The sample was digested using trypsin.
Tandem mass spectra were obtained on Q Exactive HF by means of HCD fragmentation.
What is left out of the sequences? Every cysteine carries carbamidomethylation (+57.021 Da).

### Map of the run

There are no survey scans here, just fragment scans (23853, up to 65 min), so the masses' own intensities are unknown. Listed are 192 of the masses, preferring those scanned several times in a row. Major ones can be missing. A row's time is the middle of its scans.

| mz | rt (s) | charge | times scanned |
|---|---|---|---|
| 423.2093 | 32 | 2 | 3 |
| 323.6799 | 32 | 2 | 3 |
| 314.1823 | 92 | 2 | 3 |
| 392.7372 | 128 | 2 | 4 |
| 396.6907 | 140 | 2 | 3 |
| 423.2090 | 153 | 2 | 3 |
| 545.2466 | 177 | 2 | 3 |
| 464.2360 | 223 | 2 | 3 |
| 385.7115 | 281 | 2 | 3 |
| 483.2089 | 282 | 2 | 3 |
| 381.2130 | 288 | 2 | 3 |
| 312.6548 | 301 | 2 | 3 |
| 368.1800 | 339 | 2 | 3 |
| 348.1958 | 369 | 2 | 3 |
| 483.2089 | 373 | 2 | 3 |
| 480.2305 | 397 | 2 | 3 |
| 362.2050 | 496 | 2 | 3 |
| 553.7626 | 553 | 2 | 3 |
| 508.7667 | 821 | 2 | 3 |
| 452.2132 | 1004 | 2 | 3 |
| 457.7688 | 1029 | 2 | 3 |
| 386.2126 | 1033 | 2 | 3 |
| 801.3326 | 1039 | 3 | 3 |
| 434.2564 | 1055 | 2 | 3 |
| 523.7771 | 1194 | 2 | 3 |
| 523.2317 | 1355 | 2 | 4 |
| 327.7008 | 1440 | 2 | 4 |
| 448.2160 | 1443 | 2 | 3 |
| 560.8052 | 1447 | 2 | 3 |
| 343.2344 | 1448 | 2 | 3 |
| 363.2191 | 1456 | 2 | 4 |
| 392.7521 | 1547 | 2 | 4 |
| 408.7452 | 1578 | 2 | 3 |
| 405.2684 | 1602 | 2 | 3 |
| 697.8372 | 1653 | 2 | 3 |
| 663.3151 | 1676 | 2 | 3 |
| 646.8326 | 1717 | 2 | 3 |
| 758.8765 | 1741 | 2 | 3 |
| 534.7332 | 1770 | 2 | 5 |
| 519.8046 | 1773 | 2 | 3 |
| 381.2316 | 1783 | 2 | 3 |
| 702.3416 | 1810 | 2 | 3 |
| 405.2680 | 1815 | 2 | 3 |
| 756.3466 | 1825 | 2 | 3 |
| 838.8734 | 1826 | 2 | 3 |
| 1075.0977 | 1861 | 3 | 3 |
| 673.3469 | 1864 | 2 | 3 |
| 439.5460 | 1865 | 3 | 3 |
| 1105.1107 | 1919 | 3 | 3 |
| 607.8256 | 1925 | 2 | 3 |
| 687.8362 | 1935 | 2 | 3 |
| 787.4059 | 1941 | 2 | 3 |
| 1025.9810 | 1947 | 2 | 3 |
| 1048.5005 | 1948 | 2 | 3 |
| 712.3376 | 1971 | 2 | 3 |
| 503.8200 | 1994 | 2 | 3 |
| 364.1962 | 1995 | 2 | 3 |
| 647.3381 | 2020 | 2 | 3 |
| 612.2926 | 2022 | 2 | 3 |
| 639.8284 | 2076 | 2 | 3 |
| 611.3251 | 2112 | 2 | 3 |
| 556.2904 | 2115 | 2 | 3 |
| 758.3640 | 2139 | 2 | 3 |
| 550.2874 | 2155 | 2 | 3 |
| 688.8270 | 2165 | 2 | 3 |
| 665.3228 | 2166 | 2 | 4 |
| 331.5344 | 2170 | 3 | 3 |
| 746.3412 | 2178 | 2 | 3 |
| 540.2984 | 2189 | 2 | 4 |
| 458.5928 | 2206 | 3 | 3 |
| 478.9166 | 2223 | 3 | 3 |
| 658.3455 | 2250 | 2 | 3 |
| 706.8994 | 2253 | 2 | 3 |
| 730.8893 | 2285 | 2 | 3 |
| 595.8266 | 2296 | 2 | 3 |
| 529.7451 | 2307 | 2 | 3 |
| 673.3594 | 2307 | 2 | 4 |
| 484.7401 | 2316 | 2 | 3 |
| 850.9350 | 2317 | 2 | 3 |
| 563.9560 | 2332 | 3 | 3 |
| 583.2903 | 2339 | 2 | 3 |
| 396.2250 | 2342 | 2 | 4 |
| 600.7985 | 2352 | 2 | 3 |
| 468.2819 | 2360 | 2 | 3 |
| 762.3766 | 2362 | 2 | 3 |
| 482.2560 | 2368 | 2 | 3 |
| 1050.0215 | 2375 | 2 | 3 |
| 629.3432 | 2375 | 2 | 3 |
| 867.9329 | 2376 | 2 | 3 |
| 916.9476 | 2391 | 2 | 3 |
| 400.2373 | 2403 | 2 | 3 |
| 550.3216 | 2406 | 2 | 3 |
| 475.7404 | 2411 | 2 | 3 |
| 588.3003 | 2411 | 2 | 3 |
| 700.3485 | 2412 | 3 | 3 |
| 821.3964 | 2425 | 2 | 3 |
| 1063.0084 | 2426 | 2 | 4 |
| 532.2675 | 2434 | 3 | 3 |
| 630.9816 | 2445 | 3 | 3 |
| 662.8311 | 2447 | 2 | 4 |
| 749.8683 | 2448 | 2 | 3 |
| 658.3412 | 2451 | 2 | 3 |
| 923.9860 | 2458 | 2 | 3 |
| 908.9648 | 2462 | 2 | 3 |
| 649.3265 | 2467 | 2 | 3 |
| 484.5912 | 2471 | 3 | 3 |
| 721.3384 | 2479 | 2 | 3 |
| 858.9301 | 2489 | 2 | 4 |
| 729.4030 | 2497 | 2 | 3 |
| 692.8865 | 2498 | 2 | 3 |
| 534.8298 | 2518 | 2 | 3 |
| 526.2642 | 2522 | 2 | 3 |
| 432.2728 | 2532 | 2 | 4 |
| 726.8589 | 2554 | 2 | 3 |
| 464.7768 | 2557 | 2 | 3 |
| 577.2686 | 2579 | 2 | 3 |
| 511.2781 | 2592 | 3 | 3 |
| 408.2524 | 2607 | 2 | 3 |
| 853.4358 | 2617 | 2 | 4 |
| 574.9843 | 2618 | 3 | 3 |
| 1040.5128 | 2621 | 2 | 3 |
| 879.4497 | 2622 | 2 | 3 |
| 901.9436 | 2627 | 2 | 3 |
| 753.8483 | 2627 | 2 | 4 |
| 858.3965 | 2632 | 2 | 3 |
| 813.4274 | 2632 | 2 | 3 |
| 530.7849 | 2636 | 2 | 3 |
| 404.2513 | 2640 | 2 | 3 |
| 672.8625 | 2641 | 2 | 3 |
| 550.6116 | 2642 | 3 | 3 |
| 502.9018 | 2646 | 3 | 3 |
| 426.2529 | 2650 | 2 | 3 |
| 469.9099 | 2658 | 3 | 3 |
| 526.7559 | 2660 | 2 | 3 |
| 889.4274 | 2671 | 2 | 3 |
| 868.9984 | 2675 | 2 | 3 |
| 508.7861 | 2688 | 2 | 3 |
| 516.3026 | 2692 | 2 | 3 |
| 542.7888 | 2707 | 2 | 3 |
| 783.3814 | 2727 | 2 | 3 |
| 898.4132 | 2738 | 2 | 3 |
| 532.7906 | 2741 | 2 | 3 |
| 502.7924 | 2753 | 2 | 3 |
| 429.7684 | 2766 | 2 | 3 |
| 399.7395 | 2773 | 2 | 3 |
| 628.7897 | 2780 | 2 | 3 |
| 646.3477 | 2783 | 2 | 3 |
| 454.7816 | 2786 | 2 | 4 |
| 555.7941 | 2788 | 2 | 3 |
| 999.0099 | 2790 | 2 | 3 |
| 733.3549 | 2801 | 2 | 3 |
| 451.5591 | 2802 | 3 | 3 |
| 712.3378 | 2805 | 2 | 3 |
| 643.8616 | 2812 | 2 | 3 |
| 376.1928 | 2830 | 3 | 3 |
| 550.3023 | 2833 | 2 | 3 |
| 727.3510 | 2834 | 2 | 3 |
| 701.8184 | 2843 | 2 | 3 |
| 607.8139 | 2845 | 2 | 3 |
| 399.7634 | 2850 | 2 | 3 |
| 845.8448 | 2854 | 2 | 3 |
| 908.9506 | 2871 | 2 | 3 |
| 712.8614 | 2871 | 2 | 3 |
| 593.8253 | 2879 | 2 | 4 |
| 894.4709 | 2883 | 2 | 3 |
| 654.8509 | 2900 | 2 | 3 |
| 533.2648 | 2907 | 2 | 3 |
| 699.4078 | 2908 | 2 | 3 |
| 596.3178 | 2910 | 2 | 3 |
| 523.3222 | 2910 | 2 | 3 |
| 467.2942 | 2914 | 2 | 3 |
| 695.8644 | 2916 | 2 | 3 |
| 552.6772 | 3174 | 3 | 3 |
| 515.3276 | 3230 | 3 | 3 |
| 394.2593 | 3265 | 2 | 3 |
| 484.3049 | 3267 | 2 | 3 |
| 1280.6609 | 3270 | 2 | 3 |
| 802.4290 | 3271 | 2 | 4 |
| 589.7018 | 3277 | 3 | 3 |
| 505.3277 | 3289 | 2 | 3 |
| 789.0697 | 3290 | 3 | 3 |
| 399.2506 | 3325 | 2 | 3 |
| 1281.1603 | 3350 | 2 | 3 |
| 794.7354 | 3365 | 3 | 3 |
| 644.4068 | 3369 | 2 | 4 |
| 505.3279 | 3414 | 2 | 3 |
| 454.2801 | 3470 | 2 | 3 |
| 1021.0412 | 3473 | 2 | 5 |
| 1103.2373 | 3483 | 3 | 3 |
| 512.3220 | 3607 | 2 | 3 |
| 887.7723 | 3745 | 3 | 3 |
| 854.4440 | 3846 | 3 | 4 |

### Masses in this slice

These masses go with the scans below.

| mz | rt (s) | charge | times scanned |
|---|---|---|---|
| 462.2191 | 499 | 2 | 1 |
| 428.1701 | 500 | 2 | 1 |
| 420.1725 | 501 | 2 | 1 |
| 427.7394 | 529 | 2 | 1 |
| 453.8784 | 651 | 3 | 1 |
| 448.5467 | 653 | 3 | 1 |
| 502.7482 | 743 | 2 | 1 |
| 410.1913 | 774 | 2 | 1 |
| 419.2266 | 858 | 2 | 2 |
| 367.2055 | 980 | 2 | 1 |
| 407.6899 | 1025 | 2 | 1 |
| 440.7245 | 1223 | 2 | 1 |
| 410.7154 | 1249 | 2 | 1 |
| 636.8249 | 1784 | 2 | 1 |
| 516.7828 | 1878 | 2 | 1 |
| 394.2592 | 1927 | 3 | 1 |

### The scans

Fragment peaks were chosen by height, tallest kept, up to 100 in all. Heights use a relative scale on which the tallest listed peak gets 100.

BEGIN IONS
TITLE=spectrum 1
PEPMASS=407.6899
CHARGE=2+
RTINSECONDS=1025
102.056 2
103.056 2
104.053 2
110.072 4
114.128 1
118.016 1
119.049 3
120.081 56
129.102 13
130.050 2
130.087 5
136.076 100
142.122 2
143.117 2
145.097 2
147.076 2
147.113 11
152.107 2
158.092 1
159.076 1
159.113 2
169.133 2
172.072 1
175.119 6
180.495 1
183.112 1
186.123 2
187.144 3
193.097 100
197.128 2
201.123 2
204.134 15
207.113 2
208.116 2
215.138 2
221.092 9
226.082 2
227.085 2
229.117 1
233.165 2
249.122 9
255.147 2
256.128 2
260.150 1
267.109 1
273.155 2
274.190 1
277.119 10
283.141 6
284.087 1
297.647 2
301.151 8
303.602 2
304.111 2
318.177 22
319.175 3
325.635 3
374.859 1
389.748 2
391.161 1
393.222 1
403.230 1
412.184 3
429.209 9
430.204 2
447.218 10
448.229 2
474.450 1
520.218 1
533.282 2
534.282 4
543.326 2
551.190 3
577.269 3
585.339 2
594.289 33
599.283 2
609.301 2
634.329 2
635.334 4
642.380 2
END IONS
First choice: GYFENGK
Posterior probability: 0.98
Lower-ranked matches: none found
Identified fragments: immonium Y at 136.076, a2 at 193.097, immonium F at 120.081, y5 at 594.289, y3 at 318.177, y2 at 204.134, y1-H2O at 129.102, y1 at 147.113, y4 at 447.218, int(FE) at 277.119, y4-H2O at 429.209, b2 at 221.092, int(FE-CO) at 249.122, y3-NH3 at 301.151, y1-NH3 at 130.087, y2-H2O at 186.123, immonium E at 102.056, y5++ at 297.647, int(FEN) at 391.161, int(NG) at 172.072

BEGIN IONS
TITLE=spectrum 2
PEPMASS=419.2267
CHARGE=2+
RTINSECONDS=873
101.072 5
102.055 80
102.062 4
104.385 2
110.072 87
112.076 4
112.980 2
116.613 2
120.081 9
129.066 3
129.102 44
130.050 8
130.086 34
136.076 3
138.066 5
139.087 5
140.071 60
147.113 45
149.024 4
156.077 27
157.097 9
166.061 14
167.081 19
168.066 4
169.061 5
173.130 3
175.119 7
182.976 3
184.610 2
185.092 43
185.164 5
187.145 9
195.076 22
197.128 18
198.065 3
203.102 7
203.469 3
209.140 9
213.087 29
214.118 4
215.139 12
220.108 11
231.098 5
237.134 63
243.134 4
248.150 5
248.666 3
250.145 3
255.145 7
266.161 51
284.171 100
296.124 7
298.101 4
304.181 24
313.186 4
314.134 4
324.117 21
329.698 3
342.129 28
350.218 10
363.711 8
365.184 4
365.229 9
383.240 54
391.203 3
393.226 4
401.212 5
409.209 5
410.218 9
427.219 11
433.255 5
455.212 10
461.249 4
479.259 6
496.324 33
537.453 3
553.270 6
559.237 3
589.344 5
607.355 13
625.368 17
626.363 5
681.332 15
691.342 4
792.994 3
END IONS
First choice: (-17.03)-QTEIVHK
Posterior probability: 0.99
Lower-ranked matches: none found
Identified fragments: y2 at 284.171, immonium H at 110.072, immonium E at 102.055, int(VH) at 237.134, y3 at 383.240, y2-H2O at 266.161, y1 at 147.113, y1-H2O at 129.102, a2 at 185.092, y1-NH3 at 130.086, y4 at 496.324, b2 at 213.087, b3 at 342.129, y5-H2O++ at 304.181, b2-H2O at 195.076, b3-H2O at 324.117, y5 at 625.368, y5-H2O at 607.355, int(EI-CO) at 215.139, a4 at 427.219, b4 at 455.212, int(IVH) at 350.218, y3-H2O at 365.229, int(VH-CO) at 209.140, precursor-H2O++ at 410.218, y6++ at 363.711, int(TE-CO) at 203.102, int(EIVH) at 479.259, immonium Q at 101.072, int(TE) at 231.098, int(EI) at 243.134, a3 at 314.134, y5++ at 313.186, b6 at 691.342, y4++ at 248.666

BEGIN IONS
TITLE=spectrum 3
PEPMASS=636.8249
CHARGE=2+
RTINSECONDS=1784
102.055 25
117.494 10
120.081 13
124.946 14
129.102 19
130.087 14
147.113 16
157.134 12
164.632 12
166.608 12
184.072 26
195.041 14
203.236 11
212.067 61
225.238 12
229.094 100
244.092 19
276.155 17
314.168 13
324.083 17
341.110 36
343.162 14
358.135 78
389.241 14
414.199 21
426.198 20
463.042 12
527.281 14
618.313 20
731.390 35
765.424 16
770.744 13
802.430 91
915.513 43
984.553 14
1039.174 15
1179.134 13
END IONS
First choice: NNEIAINDIEK
Posterior probability: 0.99
Lower-ranked matches: none found
Identified fragments: b2 at 229.094, y7 at 802.430, b3 at 358.135, b2-NH3 at 212.067, y8 at 915.513, b3-NH3 at 341.110, y6 at 731.390, immonium E at 102.055, int(AIND) at 414.199, y5 at 618.313, y1-H2O at 129.102, int(NE) at 244.092, y2 at 276.155, y1 at 147.113, y1-NH3 at 130.087, int(IND) at 343.162, y3 at 389.241

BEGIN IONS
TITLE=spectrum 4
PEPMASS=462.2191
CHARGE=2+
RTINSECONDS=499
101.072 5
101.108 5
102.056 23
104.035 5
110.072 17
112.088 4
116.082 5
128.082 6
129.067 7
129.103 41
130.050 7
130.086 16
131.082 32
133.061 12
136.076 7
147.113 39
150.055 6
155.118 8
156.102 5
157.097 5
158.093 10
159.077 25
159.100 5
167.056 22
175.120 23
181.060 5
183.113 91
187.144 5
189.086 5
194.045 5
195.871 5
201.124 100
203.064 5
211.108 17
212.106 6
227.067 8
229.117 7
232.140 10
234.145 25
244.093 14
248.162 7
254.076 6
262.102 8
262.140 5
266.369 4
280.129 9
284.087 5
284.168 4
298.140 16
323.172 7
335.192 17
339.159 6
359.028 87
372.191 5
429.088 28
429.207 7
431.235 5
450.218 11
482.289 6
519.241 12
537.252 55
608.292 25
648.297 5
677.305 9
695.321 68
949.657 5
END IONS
First choice: EVSASDTSK
Posterior probability: 0.99
Lower-ranked matches: none found
Identified fragments: a2 at 201.124, y7 at 695.321, y5 at 537.252, y1-H2O at 129.103, y1 at 147.113, int(SA-CO) at 131.082, y6 at 608.292, y2 at 234.145, int(SA) at 159.077, a1 at 102.056, y3 at 335.192, b2-H2O at 211.108, b3-H2O at 298.140, y1-NH3 at 130.086, y5-H2O at 519.241, y4 at 450.218, y7-H2O at 677.305, b2 at 229.117, y7-H2O++ at 339.159, int(TS) at 189.086, int(SD) at 203.064, immonium K at 101.108

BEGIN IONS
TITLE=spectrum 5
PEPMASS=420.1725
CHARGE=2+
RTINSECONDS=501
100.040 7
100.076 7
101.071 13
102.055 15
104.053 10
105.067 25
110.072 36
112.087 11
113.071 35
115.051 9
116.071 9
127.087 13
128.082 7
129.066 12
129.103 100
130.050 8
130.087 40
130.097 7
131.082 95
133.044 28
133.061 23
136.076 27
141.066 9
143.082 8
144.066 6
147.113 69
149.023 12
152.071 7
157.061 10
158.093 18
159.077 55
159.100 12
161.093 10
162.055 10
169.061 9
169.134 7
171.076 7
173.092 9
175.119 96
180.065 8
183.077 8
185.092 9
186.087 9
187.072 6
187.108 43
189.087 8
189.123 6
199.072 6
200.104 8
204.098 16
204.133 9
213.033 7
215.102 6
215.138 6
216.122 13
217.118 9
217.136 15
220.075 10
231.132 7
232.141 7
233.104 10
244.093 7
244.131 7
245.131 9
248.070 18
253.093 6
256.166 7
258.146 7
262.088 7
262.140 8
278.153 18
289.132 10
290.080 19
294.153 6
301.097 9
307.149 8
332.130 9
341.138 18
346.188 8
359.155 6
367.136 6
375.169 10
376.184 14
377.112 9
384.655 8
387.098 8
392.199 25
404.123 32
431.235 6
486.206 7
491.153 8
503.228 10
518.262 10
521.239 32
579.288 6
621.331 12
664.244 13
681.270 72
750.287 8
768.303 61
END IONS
First choice: ASCENMK
Posterior probability: 0.99
Lower-ranked matches: none found
Identified fragments: y1-H2O at 129.103, a2 at 131.082, y5 at 681.270, y1 at 147.113, y6 at 768.303, b2 at 159.077, y1-NH3 at 130.087, y4 at 521.239, int(CEN) at 404.123, immonium C(cam) at 133.044, y3 at 392.199, y2 at 278.153, y5++ at 341.138, immonium E at 102.055, y5-NH3 at 664.244, immonium M at 104.053, y3-NH3 at 375.169, y4-H2O at 503.228, b2-H2O at 141.066, b3-H2O at 301.097, int(SCE) at 377.112, y5-H2O++ at 332.130, y6++ at 384.655, int(SCEN) at 491.153, y6-H2O at 750.287

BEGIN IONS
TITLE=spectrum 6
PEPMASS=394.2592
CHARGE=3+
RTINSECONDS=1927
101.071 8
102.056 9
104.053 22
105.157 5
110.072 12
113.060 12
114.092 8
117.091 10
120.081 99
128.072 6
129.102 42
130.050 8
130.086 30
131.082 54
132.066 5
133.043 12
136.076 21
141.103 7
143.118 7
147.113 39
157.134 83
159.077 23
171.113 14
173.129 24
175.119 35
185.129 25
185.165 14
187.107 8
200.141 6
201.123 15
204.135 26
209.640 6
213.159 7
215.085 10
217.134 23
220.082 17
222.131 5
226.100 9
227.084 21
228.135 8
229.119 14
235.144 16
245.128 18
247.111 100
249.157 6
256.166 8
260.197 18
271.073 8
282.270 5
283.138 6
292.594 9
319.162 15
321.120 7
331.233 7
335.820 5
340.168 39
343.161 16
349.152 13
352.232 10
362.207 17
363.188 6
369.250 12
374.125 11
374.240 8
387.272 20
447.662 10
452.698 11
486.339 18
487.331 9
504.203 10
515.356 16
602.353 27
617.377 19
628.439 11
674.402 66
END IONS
First choice: no confident match

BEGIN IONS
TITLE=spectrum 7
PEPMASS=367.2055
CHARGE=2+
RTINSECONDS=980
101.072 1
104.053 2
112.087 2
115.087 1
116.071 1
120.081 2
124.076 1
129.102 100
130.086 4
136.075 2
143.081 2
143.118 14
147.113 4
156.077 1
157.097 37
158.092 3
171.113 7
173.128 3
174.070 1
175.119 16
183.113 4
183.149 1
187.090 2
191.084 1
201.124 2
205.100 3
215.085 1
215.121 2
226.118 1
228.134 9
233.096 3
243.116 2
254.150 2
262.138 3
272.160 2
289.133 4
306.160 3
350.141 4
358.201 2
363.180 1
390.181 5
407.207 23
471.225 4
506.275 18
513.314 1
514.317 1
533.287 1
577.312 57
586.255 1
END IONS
First choice: GVAVTMR
Posterior probability: 0.99
Lower-ranked matches: none found
Identified fragments: a2 at 129.102, y5 at 577.312, b2 at 157.097, y3 at 407.207, y4 at 506.275, y1 at 175.119, int(VA-CO) at 143.118, b3 at 228.134, int(VA) at 171.113, y3-NH3 at 390.181, y2-NH3 at 289.133, int(VT-H2O) at 183.113, int(TM) at 233.096, y2 at 306.160, int(TM-CO) at 205.100, int(VT-CO) at 173.128, y1-NH3 at 158.092, int(AVT) at 272.160, precursor-H2O++ at 358.201, immonium M at 104.053, int(AVT-H2O) at 254.150, immonium R-NH3 at 112.087, int(VT) at 201.124, int(TM-H2O) at 215.085

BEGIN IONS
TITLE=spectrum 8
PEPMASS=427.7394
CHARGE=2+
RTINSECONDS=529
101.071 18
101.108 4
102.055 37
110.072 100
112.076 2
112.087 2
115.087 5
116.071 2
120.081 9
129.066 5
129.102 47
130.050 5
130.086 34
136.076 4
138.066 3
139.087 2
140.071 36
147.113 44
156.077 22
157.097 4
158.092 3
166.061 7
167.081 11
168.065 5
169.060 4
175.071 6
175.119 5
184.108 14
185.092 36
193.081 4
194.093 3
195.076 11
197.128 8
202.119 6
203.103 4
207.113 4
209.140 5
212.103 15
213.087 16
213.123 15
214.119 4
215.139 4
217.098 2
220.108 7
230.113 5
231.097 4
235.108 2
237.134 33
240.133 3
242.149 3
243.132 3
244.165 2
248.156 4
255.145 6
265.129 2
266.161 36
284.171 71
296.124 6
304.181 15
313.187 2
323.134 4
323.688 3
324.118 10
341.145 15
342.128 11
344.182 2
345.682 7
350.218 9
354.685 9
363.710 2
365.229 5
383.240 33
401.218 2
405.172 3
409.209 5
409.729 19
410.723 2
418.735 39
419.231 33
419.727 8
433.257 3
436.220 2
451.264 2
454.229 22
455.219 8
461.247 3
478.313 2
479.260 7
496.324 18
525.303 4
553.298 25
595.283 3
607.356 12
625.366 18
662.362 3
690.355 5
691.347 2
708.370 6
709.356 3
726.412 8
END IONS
Compared with scan 2, the neutral mass is about 17.03 Da heavier. Shared peaks include that scan's y1, y2, y3, y4, y5, y5++ and y6++. Shifted by that mass: that scan's b2 to 230.113, b6 to 708.370.
First choice: QTEIVHK
Posterior probability: 0.99
Lower-ranked matches: none found
Identified fragments: immonium H at 110.072, y2 at 284.171, y1-H2O at 129.102, y1 at 147.113, precursor-H2O++ at 418.735, immonium E at 102.055, y2-H2O at 266.161, y1-NH3 at 130.086, y3 at 383.240, precursor-NH3++ at 419.231, int(VH) at 237.134, b5-H2O at 553.298, b4-H2O at 454.229, y4 at 496.324, y5 at 625.366, a1 at 101.071, b2-NH3 at 213.087, y5-H2O++ at 304.181, b3-H2O at 341.145, b2-H2O at 212.103, y5-H2O at 607.356, b3-NH3 at 342.128, b6++ at 354.685, int(IVH) at 350.218, y6 at 726.412, int(EIVH) at 479.260, b6-H2O++ at 345.682, a2 at 202.119, b6 at 708.370, int(VH-CO) at 209.140, b2 at 230.113, b6-H2O at 690.355, y3-H2O at 365.229, int(TE) at 231.097, int(TE-CO) at 203.103, immonium K at 101.108, int(EI-CO) at 215.139, int(EI) at 243.132, y6++ at 363.710, int(TEI) at 344.182, y5++ at 313.187, b6-NH3 at 691.347, y4-H2O at 478.313

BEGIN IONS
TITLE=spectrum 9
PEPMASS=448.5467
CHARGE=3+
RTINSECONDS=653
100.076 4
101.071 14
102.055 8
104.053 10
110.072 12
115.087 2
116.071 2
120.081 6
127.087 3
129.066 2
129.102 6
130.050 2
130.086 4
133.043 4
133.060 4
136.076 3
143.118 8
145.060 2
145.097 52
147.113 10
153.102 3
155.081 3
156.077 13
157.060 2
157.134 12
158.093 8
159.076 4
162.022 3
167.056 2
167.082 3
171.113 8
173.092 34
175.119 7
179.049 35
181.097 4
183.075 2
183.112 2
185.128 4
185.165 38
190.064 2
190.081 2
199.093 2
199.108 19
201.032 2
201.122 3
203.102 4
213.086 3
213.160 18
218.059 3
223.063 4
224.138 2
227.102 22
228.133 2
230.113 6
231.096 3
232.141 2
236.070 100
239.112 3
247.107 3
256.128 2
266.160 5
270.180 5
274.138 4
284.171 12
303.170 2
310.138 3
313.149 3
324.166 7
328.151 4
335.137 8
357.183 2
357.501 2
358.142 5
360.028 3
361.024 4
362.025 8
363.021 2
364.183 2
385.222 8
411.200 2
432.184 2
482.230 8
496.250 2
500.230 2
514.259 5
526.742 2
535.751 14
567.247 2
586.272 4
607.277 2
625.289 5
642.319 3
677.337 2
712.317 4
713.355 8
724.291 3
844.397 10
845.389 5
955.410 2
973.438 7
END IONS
First choice: TATPEMAQETHK
Posterior probability: 0.99
Lower-ranked matches: none found
Identified fragments: a2 at 145.097, b2 at 173.092, y9++ at 535.751, immonium Q at 101.071, y2 at 284.171, immonium H at 110.072, y7 at 844.397, y1 at 147.113, immonium M at 104.053, immonium E at 102.055, y6 at 713.355, y3 at 385.222, b5-H2O at 482.230, y8 at 973.438, y1-H2O at 129.102, y2-H2O at 266.160, y4 at 514.259, int(PEM) at 358.142, y5-NH3 at 625.289, y10++ at 586.272, b3 at 274.138, y1-NH3 at 130.086, int(TPE) at 328.151, y5-NH3++ at 313.149, b2-H2O at 155.081, y5 at 642.319, int(TPE-H2O) at 310.138, y9+++ at 357.501, y9-H2O++ at 526.742, y6++ at 357.183, y4-H2O at 496.250, b5 at 500.230, b3-H2O at 256.128

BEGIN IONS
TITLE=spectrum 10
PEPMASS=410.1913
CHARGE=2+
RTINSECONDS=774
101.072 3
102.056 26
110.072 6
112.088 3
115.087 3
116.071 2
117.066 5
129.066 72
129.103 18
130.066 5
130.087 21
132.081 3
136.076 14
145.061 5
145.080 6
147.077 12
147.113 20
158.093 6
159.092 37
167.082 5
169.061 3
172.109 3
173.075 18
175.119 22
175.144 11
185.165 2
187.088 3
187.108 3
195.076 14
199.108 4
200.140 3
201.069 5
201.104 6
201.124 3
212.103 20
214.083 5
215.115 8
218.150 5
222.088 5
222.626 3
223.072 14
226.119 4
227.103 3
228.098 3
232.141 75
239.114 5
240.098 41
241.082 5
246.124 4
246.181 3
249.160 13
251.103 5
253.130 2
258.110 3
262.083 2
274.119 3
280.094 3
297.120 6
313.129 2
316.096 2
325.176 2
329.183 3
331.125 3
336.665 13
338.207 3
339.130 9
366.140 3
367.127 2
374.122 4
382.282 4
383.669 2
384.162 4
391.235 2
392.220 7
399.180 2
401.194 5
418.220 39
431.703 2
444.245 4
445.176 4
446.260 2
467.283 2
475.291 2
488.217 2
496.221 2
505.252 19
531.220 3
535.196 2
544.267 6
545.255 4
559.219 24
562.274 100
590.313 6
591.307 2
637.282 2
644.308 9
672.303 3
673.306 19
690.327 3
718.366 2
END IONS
First choice: EQGSWGR
Posterior probability: 0.99
Lower-ranked matches: none found
Identified fragments: y5 at 562.274, y2 at 232.141, b2-H2O at 240.098, y3 at 418.220, immonium W at 159.092, a1 at 102.056, y1 at 175.119, y6-NH3 at 673.306, y4 at 505.252, y6-H2O++ at 336.665, y2-NH3 at 215.115, y1-NH3 at 158.093, b3-H2O at 297.120, y5-H2O at 544.267, int(GS) at 145.061, y3-NH3 at 401.194, int(GS-CO) at 117.066, b2-NH3 at 241.082, int(SW-CO) at 246.124, y6 at 690.327, immonium R-NH3 at 112.088, b2 at 258.110, immonium Q at 101.072, int(SW) at 274.119, y4++ at 253.130

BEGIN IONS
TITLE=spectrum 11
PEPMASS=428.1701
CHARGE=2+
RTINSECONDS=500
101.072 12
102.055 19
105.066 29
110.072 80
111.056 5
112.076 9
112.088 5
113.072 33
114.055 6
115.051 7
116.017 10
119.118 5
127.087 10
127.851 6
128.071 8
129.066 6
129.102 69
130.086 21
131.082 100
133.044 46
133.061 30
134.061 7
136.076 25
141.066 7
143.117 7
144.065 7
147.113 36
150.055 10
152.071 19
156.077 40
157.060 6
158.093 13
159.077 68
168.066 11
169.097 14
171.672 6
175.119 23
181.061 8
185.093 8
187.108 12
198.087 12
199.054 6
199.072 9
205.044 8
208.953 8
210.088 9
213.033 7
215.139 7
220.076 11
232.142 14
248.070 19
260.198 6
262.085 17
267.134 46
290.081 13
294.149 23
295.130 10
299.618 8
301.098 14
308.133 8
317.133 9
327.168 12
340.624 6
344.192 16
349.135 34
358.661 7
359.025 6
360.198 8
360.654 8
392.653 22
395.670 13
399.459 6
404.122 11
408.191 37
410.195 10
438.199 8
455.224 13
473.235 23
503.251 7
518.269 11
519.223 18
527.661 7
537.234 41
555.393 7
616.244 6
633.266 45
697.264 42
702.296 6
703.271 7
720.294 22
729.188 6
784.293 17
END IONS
Relative to scan 5, the neutral mass is about 16.00 Da heavier. Recurring here: that scan's b2 and y1. Shifted by that mass, divided by the ion's charge: scan 5's y2 to 294.149, y3 to 408.191, y4 to 537.234, y5 to 697.264, y5++ to 349.135.
First choice: ASCENM(+15.99)K
Posterior probability: 0.99
Lower-ranked matches: none found
Identified fragments: a2 at 131.082, y1-H2O at 129.102, b2 at 159.077, immonium C(cam) at 133.044, y5-CH4SO at 633.266, y5 at 697.264, y4 at 537.234, y3 at 408.191, y1 at 147.113, y5++ at 349.135, y4-CH4SO at 473.235, y2 at 294.149, y6-CH4SO at 720.294, y6++ at 392.653, y1-NH3 at 130.086, immonium E at 102.055, y4-H2O at 519.223, y6 at 784.293, y3-CH4SO at 344.192, b3-H2O at 301.098, int(CEN) at 404.122, y6-CH4SO++ at 360.654, b2-H2O at 141.066, y5-NH3++ at 340.624

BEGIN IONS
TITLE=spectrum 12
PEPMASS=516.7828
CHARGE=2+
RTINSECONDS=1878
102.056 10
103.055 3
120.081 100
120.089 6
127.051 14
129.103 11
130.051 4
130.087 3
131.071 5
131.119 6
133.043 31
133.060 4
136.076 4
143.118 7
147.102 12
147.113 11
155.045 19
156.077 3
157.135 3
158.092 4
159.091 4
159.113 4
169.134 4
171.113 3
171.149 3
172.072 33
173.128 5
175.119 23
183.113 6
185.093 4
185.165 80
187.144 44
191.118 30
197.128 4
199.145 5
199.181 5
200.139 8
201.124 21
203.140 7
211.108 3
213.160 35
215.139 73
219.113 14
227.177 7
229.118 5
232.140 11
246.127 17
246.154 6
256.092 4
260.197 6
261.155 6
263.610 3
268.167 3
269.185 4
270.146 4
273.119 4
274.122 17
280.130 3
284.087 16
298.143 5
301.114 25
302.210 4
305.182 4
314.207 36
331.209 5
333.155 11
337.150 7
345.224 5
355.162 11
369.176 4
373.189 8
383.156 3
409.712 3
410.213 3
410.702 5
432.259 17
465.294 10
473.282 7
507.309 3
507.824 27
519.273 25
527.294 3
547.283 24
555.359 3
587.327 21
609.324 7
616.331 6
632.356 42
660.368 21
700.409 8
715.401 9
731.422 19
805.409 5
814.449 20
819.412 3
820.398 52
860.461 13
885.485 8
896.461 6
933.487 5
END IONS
First choice: VLCLDTVGR
Posterior probability: 0.90
Lower-ranked matches: none found
Identified fragments: a2 at 185.165, y7 at 820.398, b2 at 213.160, immonium C(cam) at 133.043, y5 at 547.283, y1 at 175.119, y6 at 660.368, y4 at 432.259, y2 at 232.140, b3 at 373.189, y8 at 933.487, y7++ at 410.702, y3 at 331.209, y1-NH3 at 158.092

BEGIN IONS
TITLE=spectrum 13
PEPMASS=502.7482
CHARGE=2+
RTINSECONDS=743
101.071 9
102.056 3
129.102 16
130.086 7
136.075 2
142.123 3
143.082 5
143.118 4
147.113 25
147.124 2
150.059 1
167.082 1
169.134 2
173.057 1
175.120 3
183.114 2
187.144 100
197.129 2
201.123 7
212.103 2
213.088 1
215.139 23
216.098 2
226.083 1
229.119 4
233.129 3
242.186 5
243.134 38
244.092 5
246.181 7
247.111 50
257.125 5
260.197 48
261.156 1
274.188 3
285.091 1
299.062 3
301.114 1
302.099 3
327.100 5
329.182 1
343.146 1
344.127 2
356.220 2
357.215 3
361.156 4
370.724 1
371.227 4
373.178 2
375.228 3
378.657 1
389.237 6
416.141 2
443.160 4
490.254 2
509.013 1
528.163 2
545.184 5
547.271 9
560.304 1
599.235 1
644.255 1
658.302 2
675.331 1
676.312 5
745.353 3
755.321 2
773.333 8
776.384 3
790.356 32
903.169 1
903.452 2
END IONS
First choice: TLNEGDEVK
Posterior probability: 0.99
Lower-ranked matches: none found
Identified fragments: a2 at 187.144, y7 at 790.356, y1 at 147.113, b2 at 215.139, y1-H2O at 129.102, y5 at 547.271, y7-NH3 at 773.333, y1-NH3 at 130.086, y2 at 246.181, int(EV-CO) at 201.123, y6 at 676.312, int(NE) at 244.092, int(EV) at 229.119, immonium E at 102.056, y3 at 375.228, int(EGD) at 302.099, y3-H2O at 357.215, y6-H2O at 658.302, int(NE-CO) at 216.098, int(NEGD) at 416.141, y4 at 490.254, y8 at 903.452, b2-H2O at 197.129, int(NE-H2O) at 226.083, int(NEG) at 301.114, int(GD) at 173.057, b3 at 329.182

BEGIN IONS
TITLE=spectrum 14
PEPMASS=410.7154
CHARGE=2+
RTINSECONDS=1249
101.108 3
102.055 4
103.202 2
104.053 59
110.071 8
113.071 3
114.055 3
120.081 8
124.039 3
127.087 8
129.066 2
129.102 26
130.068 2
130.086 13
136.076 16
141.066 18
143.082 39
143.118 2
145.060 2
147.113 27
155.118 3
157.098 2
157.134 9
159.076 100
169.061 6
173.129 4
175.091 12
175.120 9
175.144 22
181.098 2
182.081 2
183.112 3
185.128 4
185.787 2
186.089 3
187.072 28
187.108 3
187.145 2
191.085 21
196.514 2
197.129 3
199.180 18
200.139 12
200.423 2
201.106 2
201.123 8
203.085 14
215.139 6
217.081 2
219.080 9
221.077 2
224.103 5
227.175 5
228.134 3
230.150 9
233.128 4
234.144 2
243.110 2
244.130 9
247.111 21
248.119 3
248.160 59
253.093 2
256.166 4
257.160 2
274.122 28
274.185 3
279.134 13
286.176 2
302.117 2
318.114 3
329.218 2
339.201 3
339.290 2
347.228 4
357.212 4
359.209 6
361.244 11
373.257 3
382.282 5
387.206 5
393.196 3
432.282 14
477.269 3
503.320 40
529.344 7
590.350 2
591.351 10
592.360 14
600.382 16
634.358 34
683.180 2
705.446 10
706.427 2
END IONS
First choice: DAMAAITK
Posterior probability: 0.99
Lower-ranked matches: none found
Identified fragments: a2 at 159.076, immonium M at 104.053, y2 at 248.160, y5 at 503.320, int(AA) at 143.082, y6 at 634.358, b2 at 187.072, int(AMA) at 274.122, y1 at 147.113, y1-H2O at 129.102, int(AM) at 203.085, y4 at 432.282, y1-NH3 at 130.086, int(AM-CO) at 175.091, y3 at 361.244, y2-H2O at 230.150, int(AI-CO) at 157.134, int(IT) at 215.139, b2-H2O at 169.061, int(MAAI) at 387.206, int(AAI) at 256.166, int(AI) at 185.128, int(AAIT) at 357.212, int(IT-H2O) at 197.129, immonium K at 101.108, b3 at 318.114, int(IT-CO) at 187.145, int(AIT) at 286.176

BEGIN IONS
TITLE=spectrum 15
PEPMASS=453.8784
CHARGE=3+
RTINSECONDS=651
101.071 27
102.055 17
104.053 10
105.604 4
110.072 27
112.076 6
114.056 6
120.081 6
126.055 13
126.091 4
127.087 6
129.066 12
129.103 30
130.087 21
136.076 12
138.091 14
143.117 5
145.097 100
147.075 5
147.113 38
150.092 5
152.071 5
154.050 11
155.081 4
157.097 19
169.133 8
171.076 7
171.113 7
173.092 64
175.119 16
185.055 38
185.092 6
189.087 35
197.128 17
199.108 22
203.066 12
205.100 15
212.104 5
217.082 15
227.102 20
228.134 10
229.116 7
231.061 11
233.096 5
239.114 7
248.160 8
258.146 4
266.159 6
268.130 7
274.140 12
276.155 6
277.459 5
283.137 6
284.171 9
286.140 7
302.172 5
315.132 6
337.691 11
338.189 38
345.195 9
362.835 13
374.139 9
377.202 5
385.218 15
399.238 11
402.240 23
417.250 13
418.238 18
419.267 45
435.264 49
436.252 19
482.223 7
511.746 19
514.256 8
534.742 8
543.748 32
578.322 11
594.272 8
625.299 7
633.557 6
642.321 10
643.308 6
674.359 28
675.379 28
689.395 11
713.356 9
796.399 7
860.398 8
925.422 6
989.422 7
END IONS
Against scan 9, this peptide measures about 16.00 Da heavier. Shared peaks include that scan's b2, b3, y1, y2, y3, y4, y5 and y6. Shifted by that mass, divided by the ion's charge: scan 9's y7 to 860.398, y9++ to 543.748, y9+++ to 362.835, y10++ to 594.272.
First choice: TATPEM(+15.99)AQETHK
Posterior probability: 0.99
Lower-ranked matches: none found
Identified fragments: a2 at 145.097, b2 at 173.092, y1 at 147.113, y9++ at 543.748, y1-H2O at 129.103, immonium H at 110.072, immonium Q at 101.071, y1-NH3 at 130.087, y9-CH4SO++ at 511.746, immonium E at 102.055, y3 at 385.218, y9+++ at 362.835, b3 at 274.140, y5 at 642.321, immonium M at 104.053, y6 at 713.356, y2 at 284.171, int(PEM(+15.99)) at 374.139, y9-H2O++ at 534.742, y7 at 860.398, y4 at 514.256, y10++ at 594.272, b5-H2O at 482.223, y7-CH4SO at 796.399, y5-NH3 at 625.299, y2-H2O at 266.159, b2-H2O at 155.081

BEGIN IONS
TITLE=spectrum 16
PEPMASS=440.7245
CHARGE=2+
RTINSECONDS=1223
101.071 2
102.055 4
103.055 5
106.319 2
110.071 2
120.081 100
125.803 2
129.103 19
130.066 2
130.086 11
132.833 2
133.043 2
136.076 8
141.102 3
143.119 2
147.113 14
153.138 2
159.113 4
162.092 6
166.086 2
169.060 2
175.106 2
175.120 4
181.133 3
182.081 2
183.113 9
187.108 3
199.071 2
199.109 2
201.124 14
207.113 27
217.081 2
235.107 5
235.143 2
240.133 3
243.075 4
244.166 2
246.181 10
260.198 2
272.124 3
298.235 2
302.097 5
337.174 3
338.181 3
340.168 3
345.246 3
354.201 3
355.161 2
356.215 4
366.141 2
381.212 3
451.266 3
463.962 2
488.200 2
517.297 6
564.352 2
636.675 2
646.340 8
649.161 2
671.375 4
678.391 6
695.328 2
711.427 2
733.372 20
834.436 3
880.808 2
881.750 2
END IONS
First choice: FSEGDVVK
Posterior probability: 0.99
Lower-ranked matches: none found
Identified fragments: immonium F at 120.081, a2 at 207.113, y7 at 733.372, y1-H2O at 129.103, y1 at 147.113, y1-NH3 at 130.086, y2 at 246.181, y6 at 646.340, y5 at 517.297, b2 at 235.107, int(EGD) at 302.097, immonium E at 102.055, y3 at 345.246, int(GDV) at 272.124, int(SE-H2O) at 199.071, int(SE) at 217.081

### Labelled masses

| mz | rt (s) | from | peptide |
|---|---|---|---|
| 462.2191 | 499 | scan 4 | EVSASDTSK |
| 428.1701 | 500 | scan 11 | ASCENM(+15.99)K |
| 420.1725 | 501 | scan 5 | ASCENMK |
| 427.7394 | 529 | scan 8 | QTEIVHK |
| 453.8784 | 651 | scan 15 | TATPEM(+15.99)AQETHK |
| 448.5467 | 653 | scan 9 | TATPEMAQETHK |
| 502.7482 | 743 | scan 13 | TLNEGDEVK |
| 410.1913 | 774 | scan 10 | EQGSWGR |
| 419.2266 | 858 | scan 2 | (-17.03)-QTEIVHK |
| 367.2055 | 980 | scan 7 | GVAVTMR |
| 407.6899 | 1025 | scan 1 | GYFENGK |
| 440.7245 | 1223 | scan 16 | FSEGDVVK |
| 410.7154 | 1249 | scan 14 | DAMAAITK |
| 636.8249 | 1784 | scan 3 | NNEIAINDIEK |
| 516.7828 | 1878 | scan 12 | VLCLDTVGR |
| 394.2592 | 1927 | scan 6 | unassigned |